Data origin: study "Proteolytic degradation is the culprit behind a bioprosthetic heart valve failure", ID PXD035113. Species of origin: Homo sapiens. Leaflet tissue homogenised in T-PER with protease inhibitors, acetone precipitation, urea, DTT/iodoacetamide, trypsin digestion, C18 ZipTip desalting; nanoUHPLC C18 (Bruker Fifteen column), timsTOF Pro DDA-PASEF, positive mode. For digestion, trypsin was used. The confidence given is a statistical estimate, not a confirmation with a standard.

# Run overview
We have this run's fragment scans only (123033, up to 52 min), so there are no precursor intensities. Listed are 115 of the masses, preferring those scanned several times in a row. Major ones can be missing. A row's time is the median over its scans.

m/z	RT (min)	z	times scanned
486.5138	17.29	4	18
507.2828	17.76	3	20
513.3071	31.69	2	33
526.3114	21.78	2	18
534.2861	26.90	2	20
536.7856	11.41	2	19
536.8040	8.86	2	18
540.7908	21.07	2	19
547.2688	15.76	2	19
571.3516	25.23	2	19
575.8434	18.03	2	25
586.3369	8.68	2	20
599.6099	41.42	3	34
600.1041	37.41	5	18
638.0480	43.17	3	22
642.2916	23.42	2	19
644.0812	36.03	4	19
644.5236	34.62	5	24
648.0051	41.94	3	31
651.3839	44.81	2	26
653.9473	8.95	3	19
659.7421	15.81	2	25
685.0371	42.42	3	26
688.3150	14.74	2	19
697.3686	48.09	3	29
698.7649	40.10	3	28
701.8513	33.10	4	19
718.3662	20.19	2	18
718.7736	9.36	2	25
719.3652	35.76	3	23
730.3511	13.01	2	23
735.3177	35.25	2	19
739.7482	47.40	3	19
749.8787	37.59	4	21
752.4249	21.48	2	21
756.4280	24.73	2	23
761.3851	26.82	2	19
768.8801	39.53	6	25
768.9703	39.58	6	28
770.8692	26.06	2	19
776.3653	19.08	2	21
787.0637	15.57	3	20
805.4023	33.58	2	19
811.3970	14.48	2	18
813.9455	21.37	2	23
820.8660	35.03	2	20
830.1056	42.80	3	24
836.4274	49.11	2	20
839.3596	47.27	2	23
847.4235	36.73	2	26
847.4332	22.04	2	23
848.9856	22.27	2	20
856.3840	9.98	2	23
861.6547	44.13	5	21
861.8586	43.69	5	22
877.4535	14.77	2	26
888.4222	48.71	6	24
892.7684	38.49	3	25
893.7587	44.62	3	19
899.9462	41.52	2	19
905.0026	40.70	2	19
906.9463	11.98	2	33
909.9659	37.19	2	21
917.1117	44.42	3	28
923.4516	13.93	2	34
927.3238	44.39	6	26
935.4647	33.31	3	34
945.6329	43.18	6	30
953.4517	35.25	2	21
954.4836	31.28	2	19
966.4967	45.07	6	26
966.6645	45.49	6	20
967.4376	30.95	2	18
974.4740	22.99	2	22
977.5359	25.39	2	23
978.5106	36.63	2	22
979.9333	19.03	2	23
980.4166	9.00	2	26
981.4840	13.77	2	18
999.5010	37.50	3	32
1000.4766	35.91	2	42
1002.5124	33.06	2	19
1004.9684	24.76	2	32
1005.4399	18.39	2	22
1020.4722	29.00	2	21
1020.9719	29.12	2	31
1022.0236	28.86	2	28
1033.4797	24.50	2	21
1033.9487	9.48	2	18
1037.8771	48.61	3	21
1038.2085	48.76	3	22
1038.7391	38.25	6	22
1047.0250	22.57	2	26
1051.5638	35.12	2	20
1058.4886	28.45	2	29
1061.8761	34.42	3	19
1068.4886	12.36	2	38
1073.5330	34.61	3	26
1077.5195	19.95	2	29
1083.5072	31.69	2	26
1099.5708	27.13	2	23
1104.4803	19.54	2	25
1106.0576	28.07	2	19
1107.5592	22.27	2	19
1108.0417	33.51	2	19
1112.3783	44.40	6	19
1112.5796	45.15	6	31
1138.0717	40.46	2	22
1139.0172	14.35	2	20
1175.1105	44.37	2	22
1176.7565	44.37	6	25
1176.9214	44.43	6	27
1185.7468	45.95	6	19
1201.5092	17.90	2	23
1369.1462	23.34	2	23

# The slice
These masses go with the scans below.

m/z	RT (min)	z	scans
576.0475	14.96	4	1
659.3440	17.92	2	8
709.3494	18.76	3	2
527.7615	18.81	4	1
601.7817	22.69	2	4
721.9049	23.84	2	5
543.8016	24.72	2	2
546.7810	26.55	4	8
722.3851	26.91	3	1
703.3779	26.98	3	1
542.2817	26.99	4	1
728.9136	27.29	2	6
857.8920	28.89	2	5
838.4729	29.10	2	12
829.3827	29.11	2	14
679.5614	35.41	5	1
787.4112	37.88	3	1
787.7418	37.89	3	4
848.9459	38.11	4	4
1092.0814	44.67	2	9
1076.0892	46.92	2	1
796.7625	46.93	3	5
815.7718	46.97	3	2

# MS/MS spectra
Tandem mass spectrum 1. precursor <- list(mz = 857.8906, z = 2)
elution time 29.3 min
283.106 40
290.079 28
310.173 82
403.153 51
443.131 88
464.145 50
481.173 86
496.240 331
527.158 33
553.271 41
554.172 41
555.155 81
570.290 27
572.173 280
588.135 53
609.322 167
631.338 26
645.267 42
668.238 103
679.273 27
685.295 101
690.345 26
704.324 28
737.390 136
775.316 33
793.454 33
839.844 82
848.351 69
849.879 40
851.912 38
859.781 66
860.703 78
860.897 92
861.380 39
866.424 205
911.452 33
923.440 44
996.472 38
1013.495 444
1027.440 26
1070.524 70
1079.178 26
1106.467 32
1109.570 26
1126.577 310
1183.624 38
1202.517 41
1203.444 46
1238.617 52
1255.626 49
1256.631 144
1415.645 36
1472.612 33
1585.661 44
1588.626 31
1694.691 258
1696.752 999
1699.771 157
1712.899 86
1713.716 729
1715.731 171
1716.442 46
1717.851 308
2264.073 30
Fragment ions: none
Assignment: none found

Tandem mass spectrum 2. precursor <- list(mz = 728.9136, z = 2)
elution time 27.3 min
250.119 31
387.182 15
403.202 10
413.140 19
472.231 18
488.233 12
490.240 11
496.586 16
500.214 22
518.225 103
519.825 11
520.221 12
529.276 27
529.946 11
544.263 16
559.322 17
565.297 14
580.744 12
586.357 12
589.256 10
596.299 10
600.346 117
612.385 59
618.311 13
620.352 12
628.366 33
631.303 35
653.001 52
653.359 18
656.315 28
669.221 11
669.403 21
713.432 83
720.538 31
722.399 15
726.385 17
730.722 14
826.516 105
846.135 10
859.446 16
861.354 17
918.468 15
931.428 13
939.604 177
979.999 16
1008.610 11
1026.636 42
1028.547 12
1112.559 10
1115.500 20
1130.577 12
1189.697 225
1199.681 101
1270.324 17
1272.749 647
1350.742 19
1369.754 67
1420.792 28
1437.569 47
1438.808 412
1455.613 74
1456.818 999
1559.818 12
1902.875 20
Fragment ions:
ion	m/z
y(6)	713.432
y(7) +L	826.516
y(8) +I	939.604
b(4)	518.225
b(5) +I	631.303
b(4)-18	500.214
b(6)-18	726.385
precursor	1456.818
Assignment: QLEM[Oxidation]ILNK[Carbamidomethyl]PGLK
Reliability: very low, 35%

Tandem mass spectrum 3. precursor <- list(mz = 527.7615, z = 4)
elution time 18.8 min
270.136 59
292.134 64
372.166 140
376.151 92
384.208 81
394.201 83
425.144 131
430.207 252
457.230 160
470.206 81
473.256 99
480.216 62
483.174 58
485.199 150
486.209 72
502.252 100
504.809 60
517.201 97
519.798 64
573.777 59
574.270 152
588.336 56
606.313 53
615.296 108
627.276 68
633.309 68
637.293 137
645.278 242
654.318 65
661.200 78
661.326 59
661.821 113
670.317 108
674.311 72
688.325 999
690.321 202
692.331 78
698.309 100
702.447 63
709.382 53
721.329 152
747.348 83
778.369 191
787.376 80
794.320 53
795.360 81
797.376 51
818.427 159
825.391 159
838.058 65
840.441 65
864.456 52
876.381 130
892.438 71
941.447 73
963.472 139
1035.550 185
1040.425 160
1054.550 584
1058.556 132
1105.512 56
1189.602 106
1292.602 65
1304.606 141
Fragment ions:
ion	m/z
y(7)	688.325
y(8)(2+) +V	394.201
y(11) +FGN	1105.512
b(3) +KWD	430.207
b(5) +PY	690.321
b(6) +K	818.427
b(8)(2+) +QG	502.252
b(11)(2+) +FGN	661.326
y(7)-18	670.317
y(10)-17	941.447
y(13)-17(2+)	637.293
b(11)-17	1304.606
int. DPY	376.151
Assignment: KWDPYKQGFGNVAT[Dehydrated]NTDGK
Reliability: very low, 15%
Other possibilities: KWDPYKQGFGNVATNT[Dehydrated]DGK - very low, 15%; KWDPYKQGFGNVATNTD[Dehydrated]GK - very low, 10%
Positional isomers that this scan does not fully resolve.

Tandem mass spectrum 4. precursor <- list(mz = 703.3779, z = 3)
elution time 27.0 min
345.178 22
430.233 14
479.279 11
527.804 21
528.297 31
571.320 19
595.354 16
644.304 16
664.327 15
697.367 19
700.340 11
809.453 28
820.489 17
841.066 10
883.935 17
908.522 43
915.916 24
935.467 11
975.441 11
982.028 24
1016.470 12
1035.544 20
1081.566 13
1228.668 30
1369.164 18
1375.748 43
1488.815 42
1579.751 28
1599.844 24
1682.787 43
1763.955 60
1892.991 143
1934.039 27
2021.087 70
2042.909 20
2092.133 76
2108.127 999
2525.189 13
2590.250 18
Fragment ions:
ion	m/z
y(7)	820.489
y(8)(2+) +H	479.279
y(9)(2+) +P	527.804
y(10)(2+) +S	571.320
y(11) +S	1228.668
y(12) +F	1375.748
y(13) +L	1488.815
y(15) +FQ	1763.955
y(16) +E	1892.991
y(17) +K	2021.087
b(3) +SKE	345.178
y(14)-17	1599.844
b(12)-18(2+)	664.327
precursor-18(3+)	697.367
precursor	2108.127
Assignment: SKEFQLFSSPHGKDLLFK
Reliability: high, 99%

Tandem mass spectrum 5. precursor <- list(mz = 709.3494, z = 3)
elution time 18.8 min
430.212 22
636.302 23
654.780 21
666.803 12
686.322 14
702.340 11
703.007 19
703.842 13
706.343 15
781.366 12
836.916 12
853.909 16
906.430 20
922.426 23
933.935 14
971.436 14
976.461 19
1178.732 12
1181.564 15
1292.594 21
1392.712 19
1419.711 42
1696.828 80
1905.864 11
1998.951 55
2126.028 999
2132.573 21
Fragment ions:
ion	m/z
y(7)	706.343
y(10) +GNV	976.461
y(16)	1696.828
y(17)(2+) +D	906.430
b(3) +KWD	430.212
b(15)(2+)	853.909
y(14)-17	1419.711
b(12)-17(2+)	702.340
b(17)-17	1905.864
precursor	2126.028
Assignment: KWDPYKQGFGNVATNTDGK
Reliability: fairly high, 90%

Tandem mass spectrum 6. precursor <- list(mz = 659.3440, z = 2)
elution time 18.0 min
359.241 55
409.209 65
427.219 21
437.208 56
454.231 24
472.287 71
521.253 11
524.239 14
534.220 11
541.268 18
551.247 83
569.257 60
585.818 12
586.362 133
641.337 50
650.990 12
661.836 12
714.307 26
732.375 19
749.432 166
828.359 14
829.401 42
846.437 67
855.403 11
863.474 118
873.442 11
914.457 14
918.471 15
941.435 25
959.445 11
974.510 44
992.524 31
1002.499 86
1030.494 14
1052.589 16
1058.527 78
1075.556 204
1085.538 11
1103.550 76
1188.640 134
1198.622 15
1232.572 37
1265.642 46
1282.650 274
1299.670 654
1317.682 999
Fragment ions:
ion	m/z
y(3) +ALR	359.241
y(8)	974.510
y(9) +T	1075.556
y(10) +I	1188.640
b(8)	959.445
b(9) +A	1030.494
y(9)-17	1058.527
y(10)-18(2+)	585.818
b(8)-18	941.435
precursor	1317.682
Assignment: EITGWDEKALR
Reliability: fairly high, 90%

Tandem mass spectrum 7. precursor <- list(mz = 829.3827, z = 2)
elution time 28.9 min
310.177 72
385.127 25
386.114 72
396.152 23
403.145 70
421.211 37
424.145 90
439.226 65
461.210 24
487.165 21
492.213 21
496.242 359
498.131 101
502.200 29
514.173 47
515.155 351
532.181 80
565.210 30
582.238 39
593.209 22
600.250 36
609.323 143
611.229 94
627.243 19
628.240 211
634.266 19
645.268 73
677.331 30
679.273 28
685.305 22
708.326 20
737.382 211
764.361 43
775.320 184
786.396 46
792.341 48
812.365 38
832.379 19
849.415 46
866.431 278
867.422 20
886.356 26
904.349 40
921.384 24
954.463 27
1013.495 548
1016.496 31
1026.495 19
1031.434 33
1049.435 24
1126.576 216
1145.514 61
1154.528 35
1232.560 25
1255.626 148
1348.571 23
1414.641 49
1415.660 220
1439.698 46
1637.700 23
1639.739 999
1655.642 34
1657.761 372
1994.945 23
Fragment ions:
ion	m/z
y(2) +YK	310.177
y(3) +E	439.226
y(4) +G	496.242
y(5) +L	609.323
y(6) +Q	737.382
y(7) +E	866.431
y(8) +F	1013.495
y(9) +L	1126.576
y(10) +E	1255.626
y(11) +C[Carbamidomethyl]	1415.660
y(11)(2+)	708.326
b(3) +QNC[Carbamidomethyl]	403.145
b(4) +E	532.181
b(5) +L	645.268
b(6) +F	792.341
b(7) +E	921.384
b(8) +Q	1049.435
b(11) +LGE	1348.571
y(3)-18	421.211
y(7)-17	849.415
b(3)-18	385.127
b(3)-17	386.114
b(4)-18	514.173
b(4)-17	515.155
b(5)-18	627.243
b(5)-17	628.240
b(6)-17	775.320
b(7)-17	904.349
b(8)-18	1031.434
b(9)-17	1145.514
precursor	1657.761
Assignment: QNC[Carbamidomethyl]ELFEQLGEYK
Reliability: high, 99%

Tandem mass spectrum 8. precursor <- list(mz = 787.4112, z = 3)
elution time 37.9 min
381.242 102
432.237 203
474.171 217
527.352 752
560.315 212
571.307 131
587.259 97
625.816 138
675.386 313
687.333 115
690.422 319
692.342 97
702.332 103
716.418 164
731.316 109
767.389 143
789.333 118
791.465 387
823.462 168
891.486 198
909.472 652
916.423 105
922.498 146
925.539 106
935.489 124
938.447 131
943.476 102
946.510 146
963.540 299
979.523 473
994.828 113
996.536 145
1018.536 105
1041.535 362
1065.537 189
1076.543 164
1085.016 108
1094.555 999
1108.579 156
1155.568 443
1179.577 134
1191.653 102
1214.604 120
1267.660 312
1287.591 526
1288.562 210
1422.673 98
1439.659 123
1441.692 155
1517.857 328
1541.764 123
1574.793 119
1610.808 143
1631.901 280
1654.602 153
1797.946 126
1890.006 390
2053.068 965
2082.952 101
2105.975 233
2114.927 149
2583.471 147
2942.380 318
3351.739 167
Fragment ions:
ion	m/z
y(5)	527.352
y(6) +Y	690.422
y(7) +T	791.465
y(8) +M	922.498
y(9) +G	979.523
y(10) +D	1094.555
b(6)	675.386
b(8) +FS	909.472
y(10)-18	1076.543
b(8)-18	891.486
Assignment: KAFITNFSMIIDGMTYPGIIK
Reliability: fairly high, 90%

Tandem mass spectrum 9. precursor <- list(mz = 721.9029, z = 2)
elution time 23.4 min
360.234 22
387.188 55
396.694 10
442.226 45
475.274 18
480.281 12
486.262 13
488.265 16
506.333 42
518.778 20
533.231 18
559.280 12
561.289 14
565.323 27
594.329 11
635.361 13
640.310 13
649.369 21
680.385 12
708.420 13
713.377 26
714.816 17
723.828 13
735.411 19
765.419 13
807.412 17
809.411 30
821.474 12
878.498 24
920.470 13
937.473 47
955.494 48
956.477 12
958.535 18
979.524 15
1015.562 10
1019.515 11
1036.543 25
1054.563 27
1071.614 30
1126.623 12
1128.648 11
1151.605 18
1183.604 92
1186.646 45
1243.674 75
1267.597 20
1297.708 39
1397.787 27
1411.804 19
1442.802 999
Fragment ions:
ion	m/z
y(4)	506.333
y(7) +LSD	821.474
y(8) +H	958.535
y(9) +L	1071.614
y(10) +D	1186.646
b(6)	735.411
b(8) +SD	937.473
b(9) +V	1036.543
b(9)(2+)	518.778
b(10) +F	1183.604
y(11)-17	1297.708
y(11)-17(2+)	649.369
b(9)-17	1019.515
precursor	1442.802
Assignment: [Carbamidomethyl]-AKDLHLSDVFLK
Reliability: low, 40%
Other possibilities: AK[Carbamidomethyl]DLHLSDVFLK - very low, 20%; AKD[Carbamidomethyl]LHLSDVFLK - very low, 5%
Positional isomers that this scan does not fully resolve.

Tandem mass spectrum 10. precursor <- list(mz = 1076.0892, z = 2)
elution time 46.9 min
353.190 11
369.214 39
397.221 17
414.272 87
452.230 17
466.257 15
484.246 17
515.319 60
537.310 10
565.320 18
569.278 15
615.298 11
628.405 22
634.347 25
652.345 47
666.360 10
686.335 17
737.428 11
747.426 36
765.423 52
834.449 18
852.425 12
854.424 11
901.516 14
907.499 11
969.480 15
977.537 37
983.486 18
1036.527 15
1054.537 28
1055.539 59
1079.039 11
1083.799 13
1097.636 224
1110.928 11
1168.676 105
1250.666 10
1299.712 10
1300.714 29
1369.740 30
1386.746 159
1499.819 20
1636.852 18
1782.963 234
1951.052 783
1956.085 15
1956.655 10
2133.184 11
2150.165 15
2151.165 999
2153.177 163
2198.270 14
Fragment ions:
ion	m/z
y(4)	414.272
y(5) +T	515.319
y(6) +I	628.405
y(8) +SW	901.516
y(10) +PV	1097.636
y(11) +A	1168.676
y(12) +M	1299.712
y(13) +S	1386.746
y(14) +L	1499.819
y(16) +PW	1782.963
y(18) +PA	1951.052
b(4)	369.214
b(6) +PW	652.345
b(7) +L	765.423
b(10) +SMA	1054.537
b(12) +PV	1250.666
b(15) +SWI	1636.852
b(7)-18	747.426
b(8)-18	834.449
b(10)-18	1036.527
precursor	2151.165
int. PWL	397.221
int. PAPW	452.230
int. PWLSM	615.298
int. PWLSMA	686.335
Assignment: SLPAPWLSMAPVSWITPGLK
Reliability: high, 99%

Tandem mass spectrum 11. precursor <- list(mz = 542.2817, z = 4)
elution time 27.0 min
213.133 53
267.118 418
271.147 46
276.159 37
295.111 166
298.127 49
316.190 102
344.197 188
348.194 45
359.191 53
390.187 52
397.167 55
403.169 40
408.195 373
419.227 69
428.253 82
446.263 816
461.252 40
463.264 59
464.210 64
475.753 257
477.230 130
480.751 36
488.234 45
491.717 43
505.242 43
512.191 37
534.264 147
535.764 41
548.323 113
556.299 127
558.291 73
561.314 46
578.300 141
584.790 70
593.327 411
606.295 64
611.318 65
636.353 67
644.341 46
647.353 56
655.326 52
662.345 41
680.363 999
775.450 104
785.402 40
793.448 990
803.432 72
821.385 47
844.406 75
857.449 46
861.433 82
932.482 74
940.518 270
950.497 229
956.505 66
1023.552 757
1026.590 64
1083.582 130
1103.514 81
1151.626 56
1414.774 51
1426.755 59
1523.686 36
Fragment ions: none
Assignment: no reliable match

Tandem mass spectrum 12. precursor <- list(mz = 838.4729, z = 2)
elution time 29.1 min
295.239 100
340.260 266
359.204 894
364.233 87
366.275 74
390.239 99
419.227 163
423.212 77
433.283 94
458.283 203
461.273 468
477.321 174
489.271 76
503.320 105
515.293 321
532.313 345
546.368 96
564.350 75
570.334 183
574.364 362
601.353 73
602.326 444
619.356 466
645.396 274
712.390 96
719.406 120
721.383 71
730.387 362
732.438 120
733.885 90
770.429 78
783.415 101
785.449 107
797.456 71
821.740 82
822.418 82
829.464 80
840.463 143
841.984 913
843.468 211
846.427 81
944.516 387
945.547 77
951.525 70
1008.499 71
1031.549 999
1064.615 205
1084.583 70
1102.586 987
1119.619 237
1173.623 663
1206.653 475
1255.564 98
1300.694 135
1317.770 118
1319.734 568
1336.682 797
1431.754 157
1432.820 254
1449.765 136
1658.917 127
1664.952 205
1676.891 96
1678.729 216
Fragment ions:
ion	m/z
y(3) +PSR	359.204
y(5) +GV	515.293
y(6) +S	602.326
y(7) +Q	730.387
y(8) +L	843.468
y(9) +T	944.516
y(10) +S	1031.549
y(11) +A	1102.586
y(12) +A	1173.623
y(13) +Y	1336.682
y(14) +I	1449.765
b(3) +LLI	340.260
b(4) +Y	503.320
b(5) +A	574.364
b(6) +A	645.396
y(11)-18	1084.583
y(14)-18	1431.754
a(5)	546.368
precursor-18(2+)	829.464
int. LIY	390.239
int. IYAA	419.227
int. LIYA	461.273
Assignment: LLIYAASTLQSGVPSR
Reliability: high, 99%

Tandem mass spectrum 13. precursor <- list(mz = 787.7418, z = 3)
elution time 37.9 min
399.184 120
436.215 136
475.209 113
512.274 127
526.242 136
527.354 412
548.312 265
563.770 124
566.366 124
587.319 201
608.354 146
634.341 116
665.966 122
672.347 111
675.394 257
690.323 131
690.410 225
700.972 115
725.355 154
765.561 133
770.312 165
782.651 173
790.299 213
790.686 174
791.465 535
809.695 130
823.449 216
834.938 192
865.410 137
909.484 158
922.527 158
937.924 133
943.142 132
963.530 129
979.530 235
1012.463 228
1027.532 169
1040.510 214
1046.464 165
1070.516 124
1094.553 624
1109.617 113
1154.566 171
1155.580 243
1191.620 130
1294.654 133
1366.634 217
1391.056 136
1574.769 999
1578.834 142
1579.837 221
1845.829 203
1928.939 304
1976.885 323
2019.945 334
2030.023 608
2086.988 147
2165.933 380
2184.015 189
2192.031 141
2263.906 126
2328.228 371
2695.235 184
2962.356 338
Fragment ions: none
Assignment: no confident match

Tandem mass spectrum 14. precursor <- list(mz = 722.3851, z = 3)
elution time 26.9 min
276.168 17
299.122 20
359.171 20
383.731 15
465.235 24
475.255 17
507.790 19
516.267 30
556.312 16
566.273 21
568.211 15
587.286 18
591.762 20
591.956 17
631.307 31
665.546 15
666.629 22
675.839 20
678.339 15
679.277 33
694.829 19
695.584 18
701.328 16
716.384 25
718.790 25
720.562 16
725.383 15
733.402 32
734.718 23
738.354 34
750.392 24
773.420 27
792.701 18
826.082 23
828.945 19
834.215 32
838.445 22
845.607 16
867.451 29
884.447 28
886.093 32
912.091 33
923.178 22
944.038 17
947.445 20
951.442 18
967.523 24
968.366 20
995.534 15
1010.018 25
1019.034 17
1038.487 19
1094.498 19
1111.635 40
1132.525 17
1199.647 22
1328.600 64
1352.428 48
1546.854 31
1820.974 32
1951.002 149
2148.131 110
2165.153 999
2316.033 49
Fragment ions:
ion	m/z
y(8)(2+)	507.790
y(9) +P	1111.635
y(9)(2+)	556.312
y(13)(2+)	773.420
y(15) +FQ	1820.974
b(6)	733.402
b(17)(2+)	1010.018
y(2)-18	276.168
y(14)-17(2+)	828.945
precursor-18(3+)	716.384
Assignment: SKEFQLFSSPH[Carbamidomethyl]GKDLLFK
Reliability: very low, 20%
Other possibilities: SKEFQLFSSPHGK[Carbamidomethyl]DLLFK - very low, 10%; SKEFQLFSSPHGKD[Carbamidomethyl]LLFK - very low, 5%
Positional isomers that this scan does not fully resolve.

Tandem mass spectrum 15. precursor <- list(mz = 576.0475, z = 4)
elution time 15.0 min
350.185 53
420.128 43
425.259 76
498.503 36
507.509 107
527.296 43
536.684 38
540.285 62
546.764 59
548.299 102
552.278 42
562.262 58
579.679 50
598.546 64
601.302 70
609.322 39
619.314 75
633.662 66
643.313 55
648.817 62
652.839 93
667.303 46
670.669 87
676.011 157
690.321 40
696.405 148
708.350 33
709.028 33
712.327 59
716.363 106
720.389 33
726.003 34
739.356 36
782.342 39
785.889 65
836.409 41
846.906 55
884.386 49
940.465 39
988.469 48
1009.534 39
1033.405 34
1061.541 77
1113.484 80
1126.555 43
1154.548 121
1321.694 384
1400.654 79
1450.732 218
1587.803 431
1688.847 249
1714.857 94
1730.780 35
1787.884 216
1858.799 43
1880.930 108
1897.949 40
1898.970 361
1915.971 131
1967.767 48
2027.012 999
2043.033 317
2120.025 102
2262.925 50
Fragment ions:
ion	m/z
y(3) +HLR	425.259
y(6) +SAI	696.405
y(9)(2+) +RQD	548.299
y(11) +PE	1321.694
y(12) +E	1450.732
y(13) +H	1587.803
y(14) +T	1688.847
y(15) +V	1787.884
y(16) +Q	1915.971
b(15)(2+)	846.906
y(11)-17(2+)	652.839
y(13)-17(2+)	785.889
y(14)-17(2+)	836.409
y(16)-18	1897.949
y(16)-17	1898.970
y(17)-17	2027.012
Assignment: GSIQQVTHEPERQDSAIHLR
Reliability: high, 99%

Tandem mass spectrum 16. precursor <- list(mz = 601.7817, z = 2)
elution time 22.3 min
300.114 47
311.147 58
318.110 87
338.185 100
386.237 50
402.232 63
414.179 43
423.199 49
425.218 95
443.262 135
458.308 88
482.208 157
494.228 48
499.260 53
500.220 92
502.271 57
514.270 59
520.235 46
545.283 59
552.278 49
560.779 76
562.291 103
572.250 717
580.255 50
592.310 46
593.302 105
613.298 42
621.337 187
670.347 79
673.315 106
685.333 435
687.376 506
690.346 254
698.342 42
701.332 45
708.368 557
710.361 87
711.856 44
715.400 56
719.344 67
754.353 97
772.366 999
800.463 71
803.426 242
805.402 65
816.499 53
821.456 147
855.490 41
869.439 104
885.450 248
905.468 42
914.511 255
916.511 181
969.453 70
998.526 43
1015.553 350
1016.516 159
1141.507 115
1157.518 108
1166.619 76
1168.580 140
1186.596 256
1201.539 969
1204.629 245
Fragment ions:
ion	m/z
y(2) +YR	338.185
y(3) +S	425.218
y(4) +M[Oxidation]	572.250
y(5) +I	685.333
y(6) +S	772.366
y(7) +L	885.450
b(3) +EGM	318.110
y(5)-64	621.337
y(6)-64	708.368
y(6)-18	754.353
y(7)-64	821.456
b(5)-18	500.220
b(6)-18	613.298
Assignment: EGMLSIM[Oxidation]SYR
Reliability: high, 99%
Probable second peptide in the scan: GMTNINDGLLR, charge 2, m/z 602.31; its peaks: y(4) 458.308, y(6) 687.376, y(7) 800.463, y(8) 914.511, y(9) 1015.553

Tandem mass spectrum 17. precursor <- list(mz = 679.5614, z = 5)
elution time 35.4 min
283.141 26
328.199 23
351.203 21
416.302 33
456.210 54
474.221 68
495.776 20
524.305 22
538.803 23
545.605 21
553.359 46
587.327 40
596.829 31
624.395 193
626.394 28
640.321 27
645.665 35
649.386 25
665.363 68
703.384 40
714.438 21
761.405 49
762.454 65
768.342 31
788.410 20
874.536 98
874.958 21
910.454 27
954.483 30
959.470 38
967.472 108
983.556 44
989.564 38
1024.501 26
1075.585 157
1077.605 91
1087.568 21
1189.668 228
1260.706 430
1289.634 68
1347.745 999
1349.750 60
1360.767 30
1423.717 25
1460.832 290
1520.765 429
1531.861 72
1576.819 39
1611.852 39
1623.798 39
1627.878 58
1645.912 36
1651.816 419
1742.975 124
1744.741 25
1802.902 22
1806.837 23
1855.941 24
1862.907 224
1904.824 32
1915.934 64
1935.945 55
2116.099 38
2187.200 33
Fragment ions:
ion	m/z
y(3) +KLR	416.302
y(4) +H	553.359
y(5) +A	624.395
y(7) +LH	874.536
y(8) +D	989.564
y(9)(2+) +S	538.803
y(10) +L	1189.668
y(11) +A	1260.706
y(12) +S	1347.745
y(13) +L	1460.832
y(14) +A	1531.861
y(15) +N	1645.912
y(16) +P	1742.975
b(10)	983.556
b(14)(2+)	703.384
b(15) +D	1520.765
b(16) +M	1651.816
b(18) +PN	1862.907
b(19)(2+) +A	967.472
y(12)-18(2+)	665.363
y(15)-18	1627.878
b(12)-18(2+)	587.327
b(19)-18	1915.934
int. PNA	283.141
Assignment: KVADALTNAVAHVDDMPNALSALSDLHAHKLR
Reliability: high, 99%

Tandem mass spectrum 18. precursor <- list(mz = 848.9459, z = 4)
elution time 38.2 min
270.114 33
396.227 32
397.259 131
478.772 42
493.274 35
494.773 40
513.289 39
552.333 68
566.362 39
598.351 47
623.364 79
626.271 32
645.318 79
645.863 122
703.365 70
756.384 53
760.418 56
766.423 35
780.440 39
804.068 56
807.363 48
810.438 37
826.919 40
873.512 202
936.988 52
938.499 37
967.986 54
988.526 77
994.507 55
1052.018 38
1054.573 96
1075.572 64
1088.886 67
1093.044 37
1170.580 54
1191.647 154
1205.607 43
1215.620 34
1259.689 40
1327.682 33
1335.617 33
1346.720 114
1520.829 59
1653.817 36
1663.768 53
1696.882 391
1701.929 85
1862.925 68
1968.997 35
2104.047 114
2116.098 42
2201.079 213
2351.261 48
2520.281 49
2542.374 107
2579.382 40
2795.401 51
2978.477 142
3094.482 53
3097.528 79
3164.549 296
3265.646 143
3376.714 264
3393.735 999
Fragment ions:
ion	m/z
y(17)(2+)	936.988
y(18)(2+) +D	994.507
y(19)(2+) +D	1052.018
y(22)(2+) +AHV	1205.607
y(22)(3+)	804.068
y(26)	2795.401
y(29) +DAL	3094.482
y(31)(3+) +VA	1088.886
b(6)	598.351
b(11)	1054.573
b(12) +H	1191.647
b(13)(2+) +V	645.863
b(14)(2+) +D	703.365
y(4)-17	552.333
y(5)-17	623.364
y(6)-17	760.418
y(7)-17	873.512
y(8)-17	988.526
y(8)-17(2+)	494.773
y(9)-17	1075.572
y(11)-17	1259.689
y(12)-17	1346.720
y(20)-17(2+)	1093.044
b(4)-18	396.227
precursor(2+)	1696.882
Assignment: KVADALTNAVAHVDDMPN[Ammonia-loss]ALSALSDLHAH[Oxidation]KLR
Reliability: very low, 30%
Other possibilities: KVADALTNAVAHVDDMPN[Ammonia-loss]ALSALSDLH[Oxidation]AHKLR - very low, 10%
Positional isomers that this scan does not fully resolve.

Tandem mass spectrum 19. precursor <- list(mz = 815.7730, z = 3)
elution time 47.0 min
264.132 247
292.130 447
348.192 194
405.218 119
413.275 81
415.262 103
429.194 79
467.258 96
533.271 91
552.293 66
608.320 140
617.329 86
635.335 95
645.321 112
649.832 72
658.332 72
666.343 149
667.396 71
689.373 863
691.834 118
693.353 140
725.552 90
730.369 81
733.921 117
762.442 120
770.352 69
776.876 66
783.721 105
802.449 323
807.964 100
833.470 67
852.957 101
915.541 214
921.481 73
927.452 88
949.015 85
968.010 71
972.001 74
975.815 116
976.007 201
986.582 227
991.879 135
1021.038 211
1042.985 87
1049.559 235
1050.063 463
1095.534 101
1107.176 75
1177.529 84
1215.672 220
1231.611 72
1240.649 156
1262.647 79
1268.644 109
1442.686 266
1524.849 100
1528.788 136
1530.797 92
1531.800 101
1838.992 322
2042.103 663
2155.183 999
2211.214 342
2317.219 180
Fragment ions:
ion	m/z
y(5)	689.373
y(6) +I	802.449
y(7) +L	915.541
y(8) +A	986.582
y(10) +TQ	1215.672
y(14)(2+)	833.470
y(17)(2+) +FID	1021.038
y(19) +YI	2317.219
b(2) +[Carbamidomethyl]-AY	292.130
b(3) +I	405.218
b(11)(2+)	666.343
b(12)(2+) +Q	730.369
b(16)(2+)	972.001
b(12)-17	1442.686
a(2)	264.132
Assignment: [Carbamidomethyl]-AYIFIDEAHITQALIWLSQR
Reliability: low, 45%
Other possibilities: AYIFID[Carbamidomethyl]EAHITQALIWLSQR - very low, 15%; AYIFIDEAH[Carbamidomethyl]ITQALIWLSQR - very low, 10%
Positional isomers that this scan does not fully resolve.

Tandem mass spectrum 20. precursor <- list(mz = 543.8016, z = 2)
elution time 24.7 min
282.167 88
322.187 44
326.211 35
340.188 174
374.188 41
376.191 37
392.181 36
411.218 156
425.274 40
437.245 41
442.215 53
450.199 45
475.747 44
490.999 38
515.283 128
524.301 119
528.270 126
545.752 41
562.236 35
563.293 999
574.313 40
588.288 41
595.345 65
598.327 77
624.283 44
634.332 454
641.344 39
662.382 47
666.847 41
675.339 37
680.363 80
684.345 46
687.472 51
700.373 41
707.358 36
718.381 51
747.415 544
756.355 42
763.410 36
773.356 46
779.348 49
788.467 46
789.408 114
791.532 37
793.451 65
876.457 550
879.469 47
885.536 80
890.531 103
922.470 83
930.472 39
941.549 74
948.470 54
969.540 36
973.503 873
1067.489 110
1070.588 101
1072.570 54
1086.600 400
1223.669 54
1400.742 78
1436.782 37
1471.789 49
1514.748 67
Fragment ions:
ion	m/z
y(2) +FR	322.187
y(5) +PSG	563.293
y(6) +A	634.332
y(7) +L	747.415
y(8) +E	876.457
y(9) +P	973.503
b(3) +LPE	340.188
b(5) +LA	524.301
precursor	1086.600
Assignment: LPELAPSGFR
Reliability: high, 99%

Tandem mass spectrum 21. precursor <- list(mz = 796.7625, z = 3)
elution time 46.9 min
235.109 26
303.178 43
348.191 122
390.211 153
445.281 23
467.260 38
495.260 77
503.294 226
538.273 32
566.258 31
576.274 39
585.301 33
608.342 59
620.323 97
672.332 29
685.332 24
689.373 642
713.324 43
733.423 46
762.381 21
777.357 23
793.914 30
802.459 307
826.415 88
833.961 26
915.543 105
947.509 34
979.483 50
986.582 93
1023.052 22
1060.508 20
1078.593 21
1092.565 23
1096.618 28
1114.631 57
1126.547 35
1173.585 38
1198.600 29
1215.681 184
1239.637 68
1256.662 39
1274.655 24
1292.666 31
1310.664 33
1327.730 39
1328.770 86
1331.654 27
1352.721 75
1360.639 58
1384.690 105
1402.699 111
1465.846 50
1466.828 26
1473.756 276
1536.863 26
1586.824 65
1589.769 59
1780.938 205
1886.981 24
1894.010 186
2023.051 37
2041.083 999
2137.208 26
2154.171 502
Fragment ions:
ion	m/z
y(2) +QR	303.178
y(3) +S	390.211
y(4) +L	503.294
y(5) +W	689.373
y(6) +I	802.459
y(7) +L	915.543
y(8) +A	986.582
y(9) +Q	1114.631
y(10) +T	1215.681
y(11) +I	1328.770
y(12) +H	1465.846
y(12)(2+)	733.423
y(13) +A	1536.863
y(15) +DE	1780.938
y(16) +I	1894.010
y(16)(2+)	947.509
y(17) +F	2041.083
y(18) +I	2154.171
b(2) +AY	235.109
b(3) +I	348.191
b(4) +F	495.260
b(5) +I	608.342
b(9)	1060.508
b(10) +I	1173.585
b(11) +T	1274.655
b(12) +Q	1402.699
b(13) +A	1473.756
b(14) +L	1586.824
b(14)(2+)	793.914
y(9)-18	1096.618
y(17)-18	2023.051
b(12)-18	1384.690
Assignment: AYIFIDEAHITQALIWLSQR
Reliability: high, 99%

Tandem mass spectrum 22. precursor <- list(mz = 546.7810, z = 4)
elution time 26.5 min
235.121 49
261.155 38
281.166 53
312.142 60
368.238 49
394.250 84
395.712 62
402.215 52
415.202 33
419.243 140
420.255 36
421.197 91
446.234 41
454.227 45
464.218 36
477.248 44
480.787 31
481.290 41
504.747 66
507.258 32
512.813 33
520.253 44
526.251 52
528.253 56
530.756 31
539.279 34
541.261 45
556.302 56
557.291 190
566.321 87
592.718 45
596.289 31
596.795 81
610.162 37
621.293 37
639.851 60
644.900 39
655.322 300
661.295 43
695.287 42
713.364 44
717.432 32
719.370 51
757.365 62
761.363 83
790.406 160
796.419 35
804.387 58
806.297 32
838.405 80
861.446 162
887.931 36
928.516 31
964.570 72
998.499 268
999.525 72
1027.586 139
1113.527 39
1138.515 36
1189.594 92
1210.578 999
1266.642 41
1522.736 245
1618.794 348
Fragment ions:
ion	m/z
y(3) +PFR	419.243
y(4) +H	556.302
y(5) +Y	719.370
y(6) +A	790.406
y(7) +A	861.446
y(8) +H	998.499
y(9) +D	1113.527
y(10) +P	1210.578
y(11)(2+) +V	655.322
y(13)(2+) +PD	761.363
y(14) +P	1618.794
y(15)(2+) +G	838.405
b(6)	566.321
y(3)-17	402.215
y(4)-17	539.279
y(10)-18(2+)	596.795
b(3)-18	281.166
b(4)-18	394.250
int. HP	235.121
int. PGPPD	464.218
int. PPDVPD	621.293
int. PDVPDH	661.295
Assignment: QLGLPGPPDVPDHAAYHPFR
Reliability: high, 99%

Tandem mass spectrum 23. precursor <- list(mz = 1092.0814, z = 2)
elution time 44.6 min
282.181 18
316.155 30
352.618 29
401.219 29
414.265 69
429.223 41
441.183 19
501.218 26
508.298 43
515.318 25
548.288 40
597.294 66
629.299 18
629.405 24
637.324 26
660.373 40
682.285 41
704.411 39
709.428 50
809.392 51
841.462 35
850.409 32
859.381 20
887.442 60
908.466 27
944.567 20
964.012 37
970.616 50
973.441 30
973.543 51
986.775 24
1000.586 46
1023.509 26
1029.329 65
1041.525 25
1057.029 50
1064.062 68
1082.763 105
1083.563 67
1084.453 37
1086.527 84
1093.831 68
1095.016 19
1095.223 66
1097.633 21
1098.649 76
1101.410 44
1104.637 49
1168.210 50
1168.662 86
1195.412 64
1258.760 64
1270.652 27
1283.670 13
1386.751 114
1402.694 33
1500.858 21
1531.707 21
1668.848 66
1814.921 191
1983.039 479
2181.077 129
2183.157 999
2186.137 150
Fragment ions:
ion	m/z
y(4)	414.265
y(5) +T	515.318
y(9)	1000.586
y(10) +P	1097.633
y(11) +A	1168.662
y(13) +SM	1386.751
y(16) +PW[Dioxidation]L	1814.921
y(18) +PA	1983.039
b(10)	1086.527
b(15)	1668.848
precursor-17(2+)	1083.563
precursor	2183.157
int. LPA	282.181
int. WIT	401.219
Assignment: SLPAPW[Dioxidation]LSMAPVSWITPGLK
Reliability: very low, 35%

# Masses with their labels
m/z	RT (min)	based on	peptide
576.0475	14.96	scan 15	GSIQQVTHEPERQDSAIHLR
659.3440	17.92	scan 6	EITGWDEKALR
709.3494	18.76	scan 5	KWDPYKQGFGNVATNTDGK
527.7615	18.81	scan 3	KWDPYKQGFGNVAT[Dehydrated]NTDGK (only a guess)
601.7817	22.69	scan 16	EGMLSIM[Oxidation]SYR
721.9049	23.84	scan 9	[Carbamidomethyl]-AKDLHLSDVFLK (only a guess)
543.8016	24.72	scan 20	LPELAPSGFR
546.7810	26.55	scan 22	QLGLPGPPDVPDHAAYHPFR
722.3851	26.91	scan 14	SKEFQLFSSPH[Carbamidomethyl]GKDLLFK (only a guess)
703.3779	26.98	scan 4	SKEFQLFSSPHGKDLLFK
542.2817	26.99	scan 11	no label
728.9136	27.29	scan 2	QLEM[Oxidation]ILNK[Carbamidomethyl]PGLK (only a guess)
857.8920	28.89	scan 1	no label
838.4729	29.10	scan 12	LLIYAASTLQSGVPSR
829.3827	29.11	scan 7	QNC[Carbamidomethyl]ELFEQLGEYK
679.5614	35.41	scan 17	KVADALTNAVAHVDDMPNALSALSDLHAHKLR
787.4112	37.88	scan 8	KAFITNFSMIIDGMTYPGIIK
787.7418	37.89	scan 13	no label
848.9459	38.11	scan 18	KVADALTNAVAHVDDMPN[Ammonia-loss]ALSALSDLHAH[Oxidation]KLR (only a guess)
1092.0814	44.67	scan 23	SLPAPW[Dioxidation]LSMAPVSWITPGLK (only a guess)
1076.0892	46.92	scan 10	SLPAPWLSMAPVSWITPGLK
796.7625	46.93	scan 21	AYIFIDEAHITQALIWLSQR
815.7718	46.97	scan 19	[Carbamidomethyl]-AYIFIDEAHITQALIWLSQR (only a guess)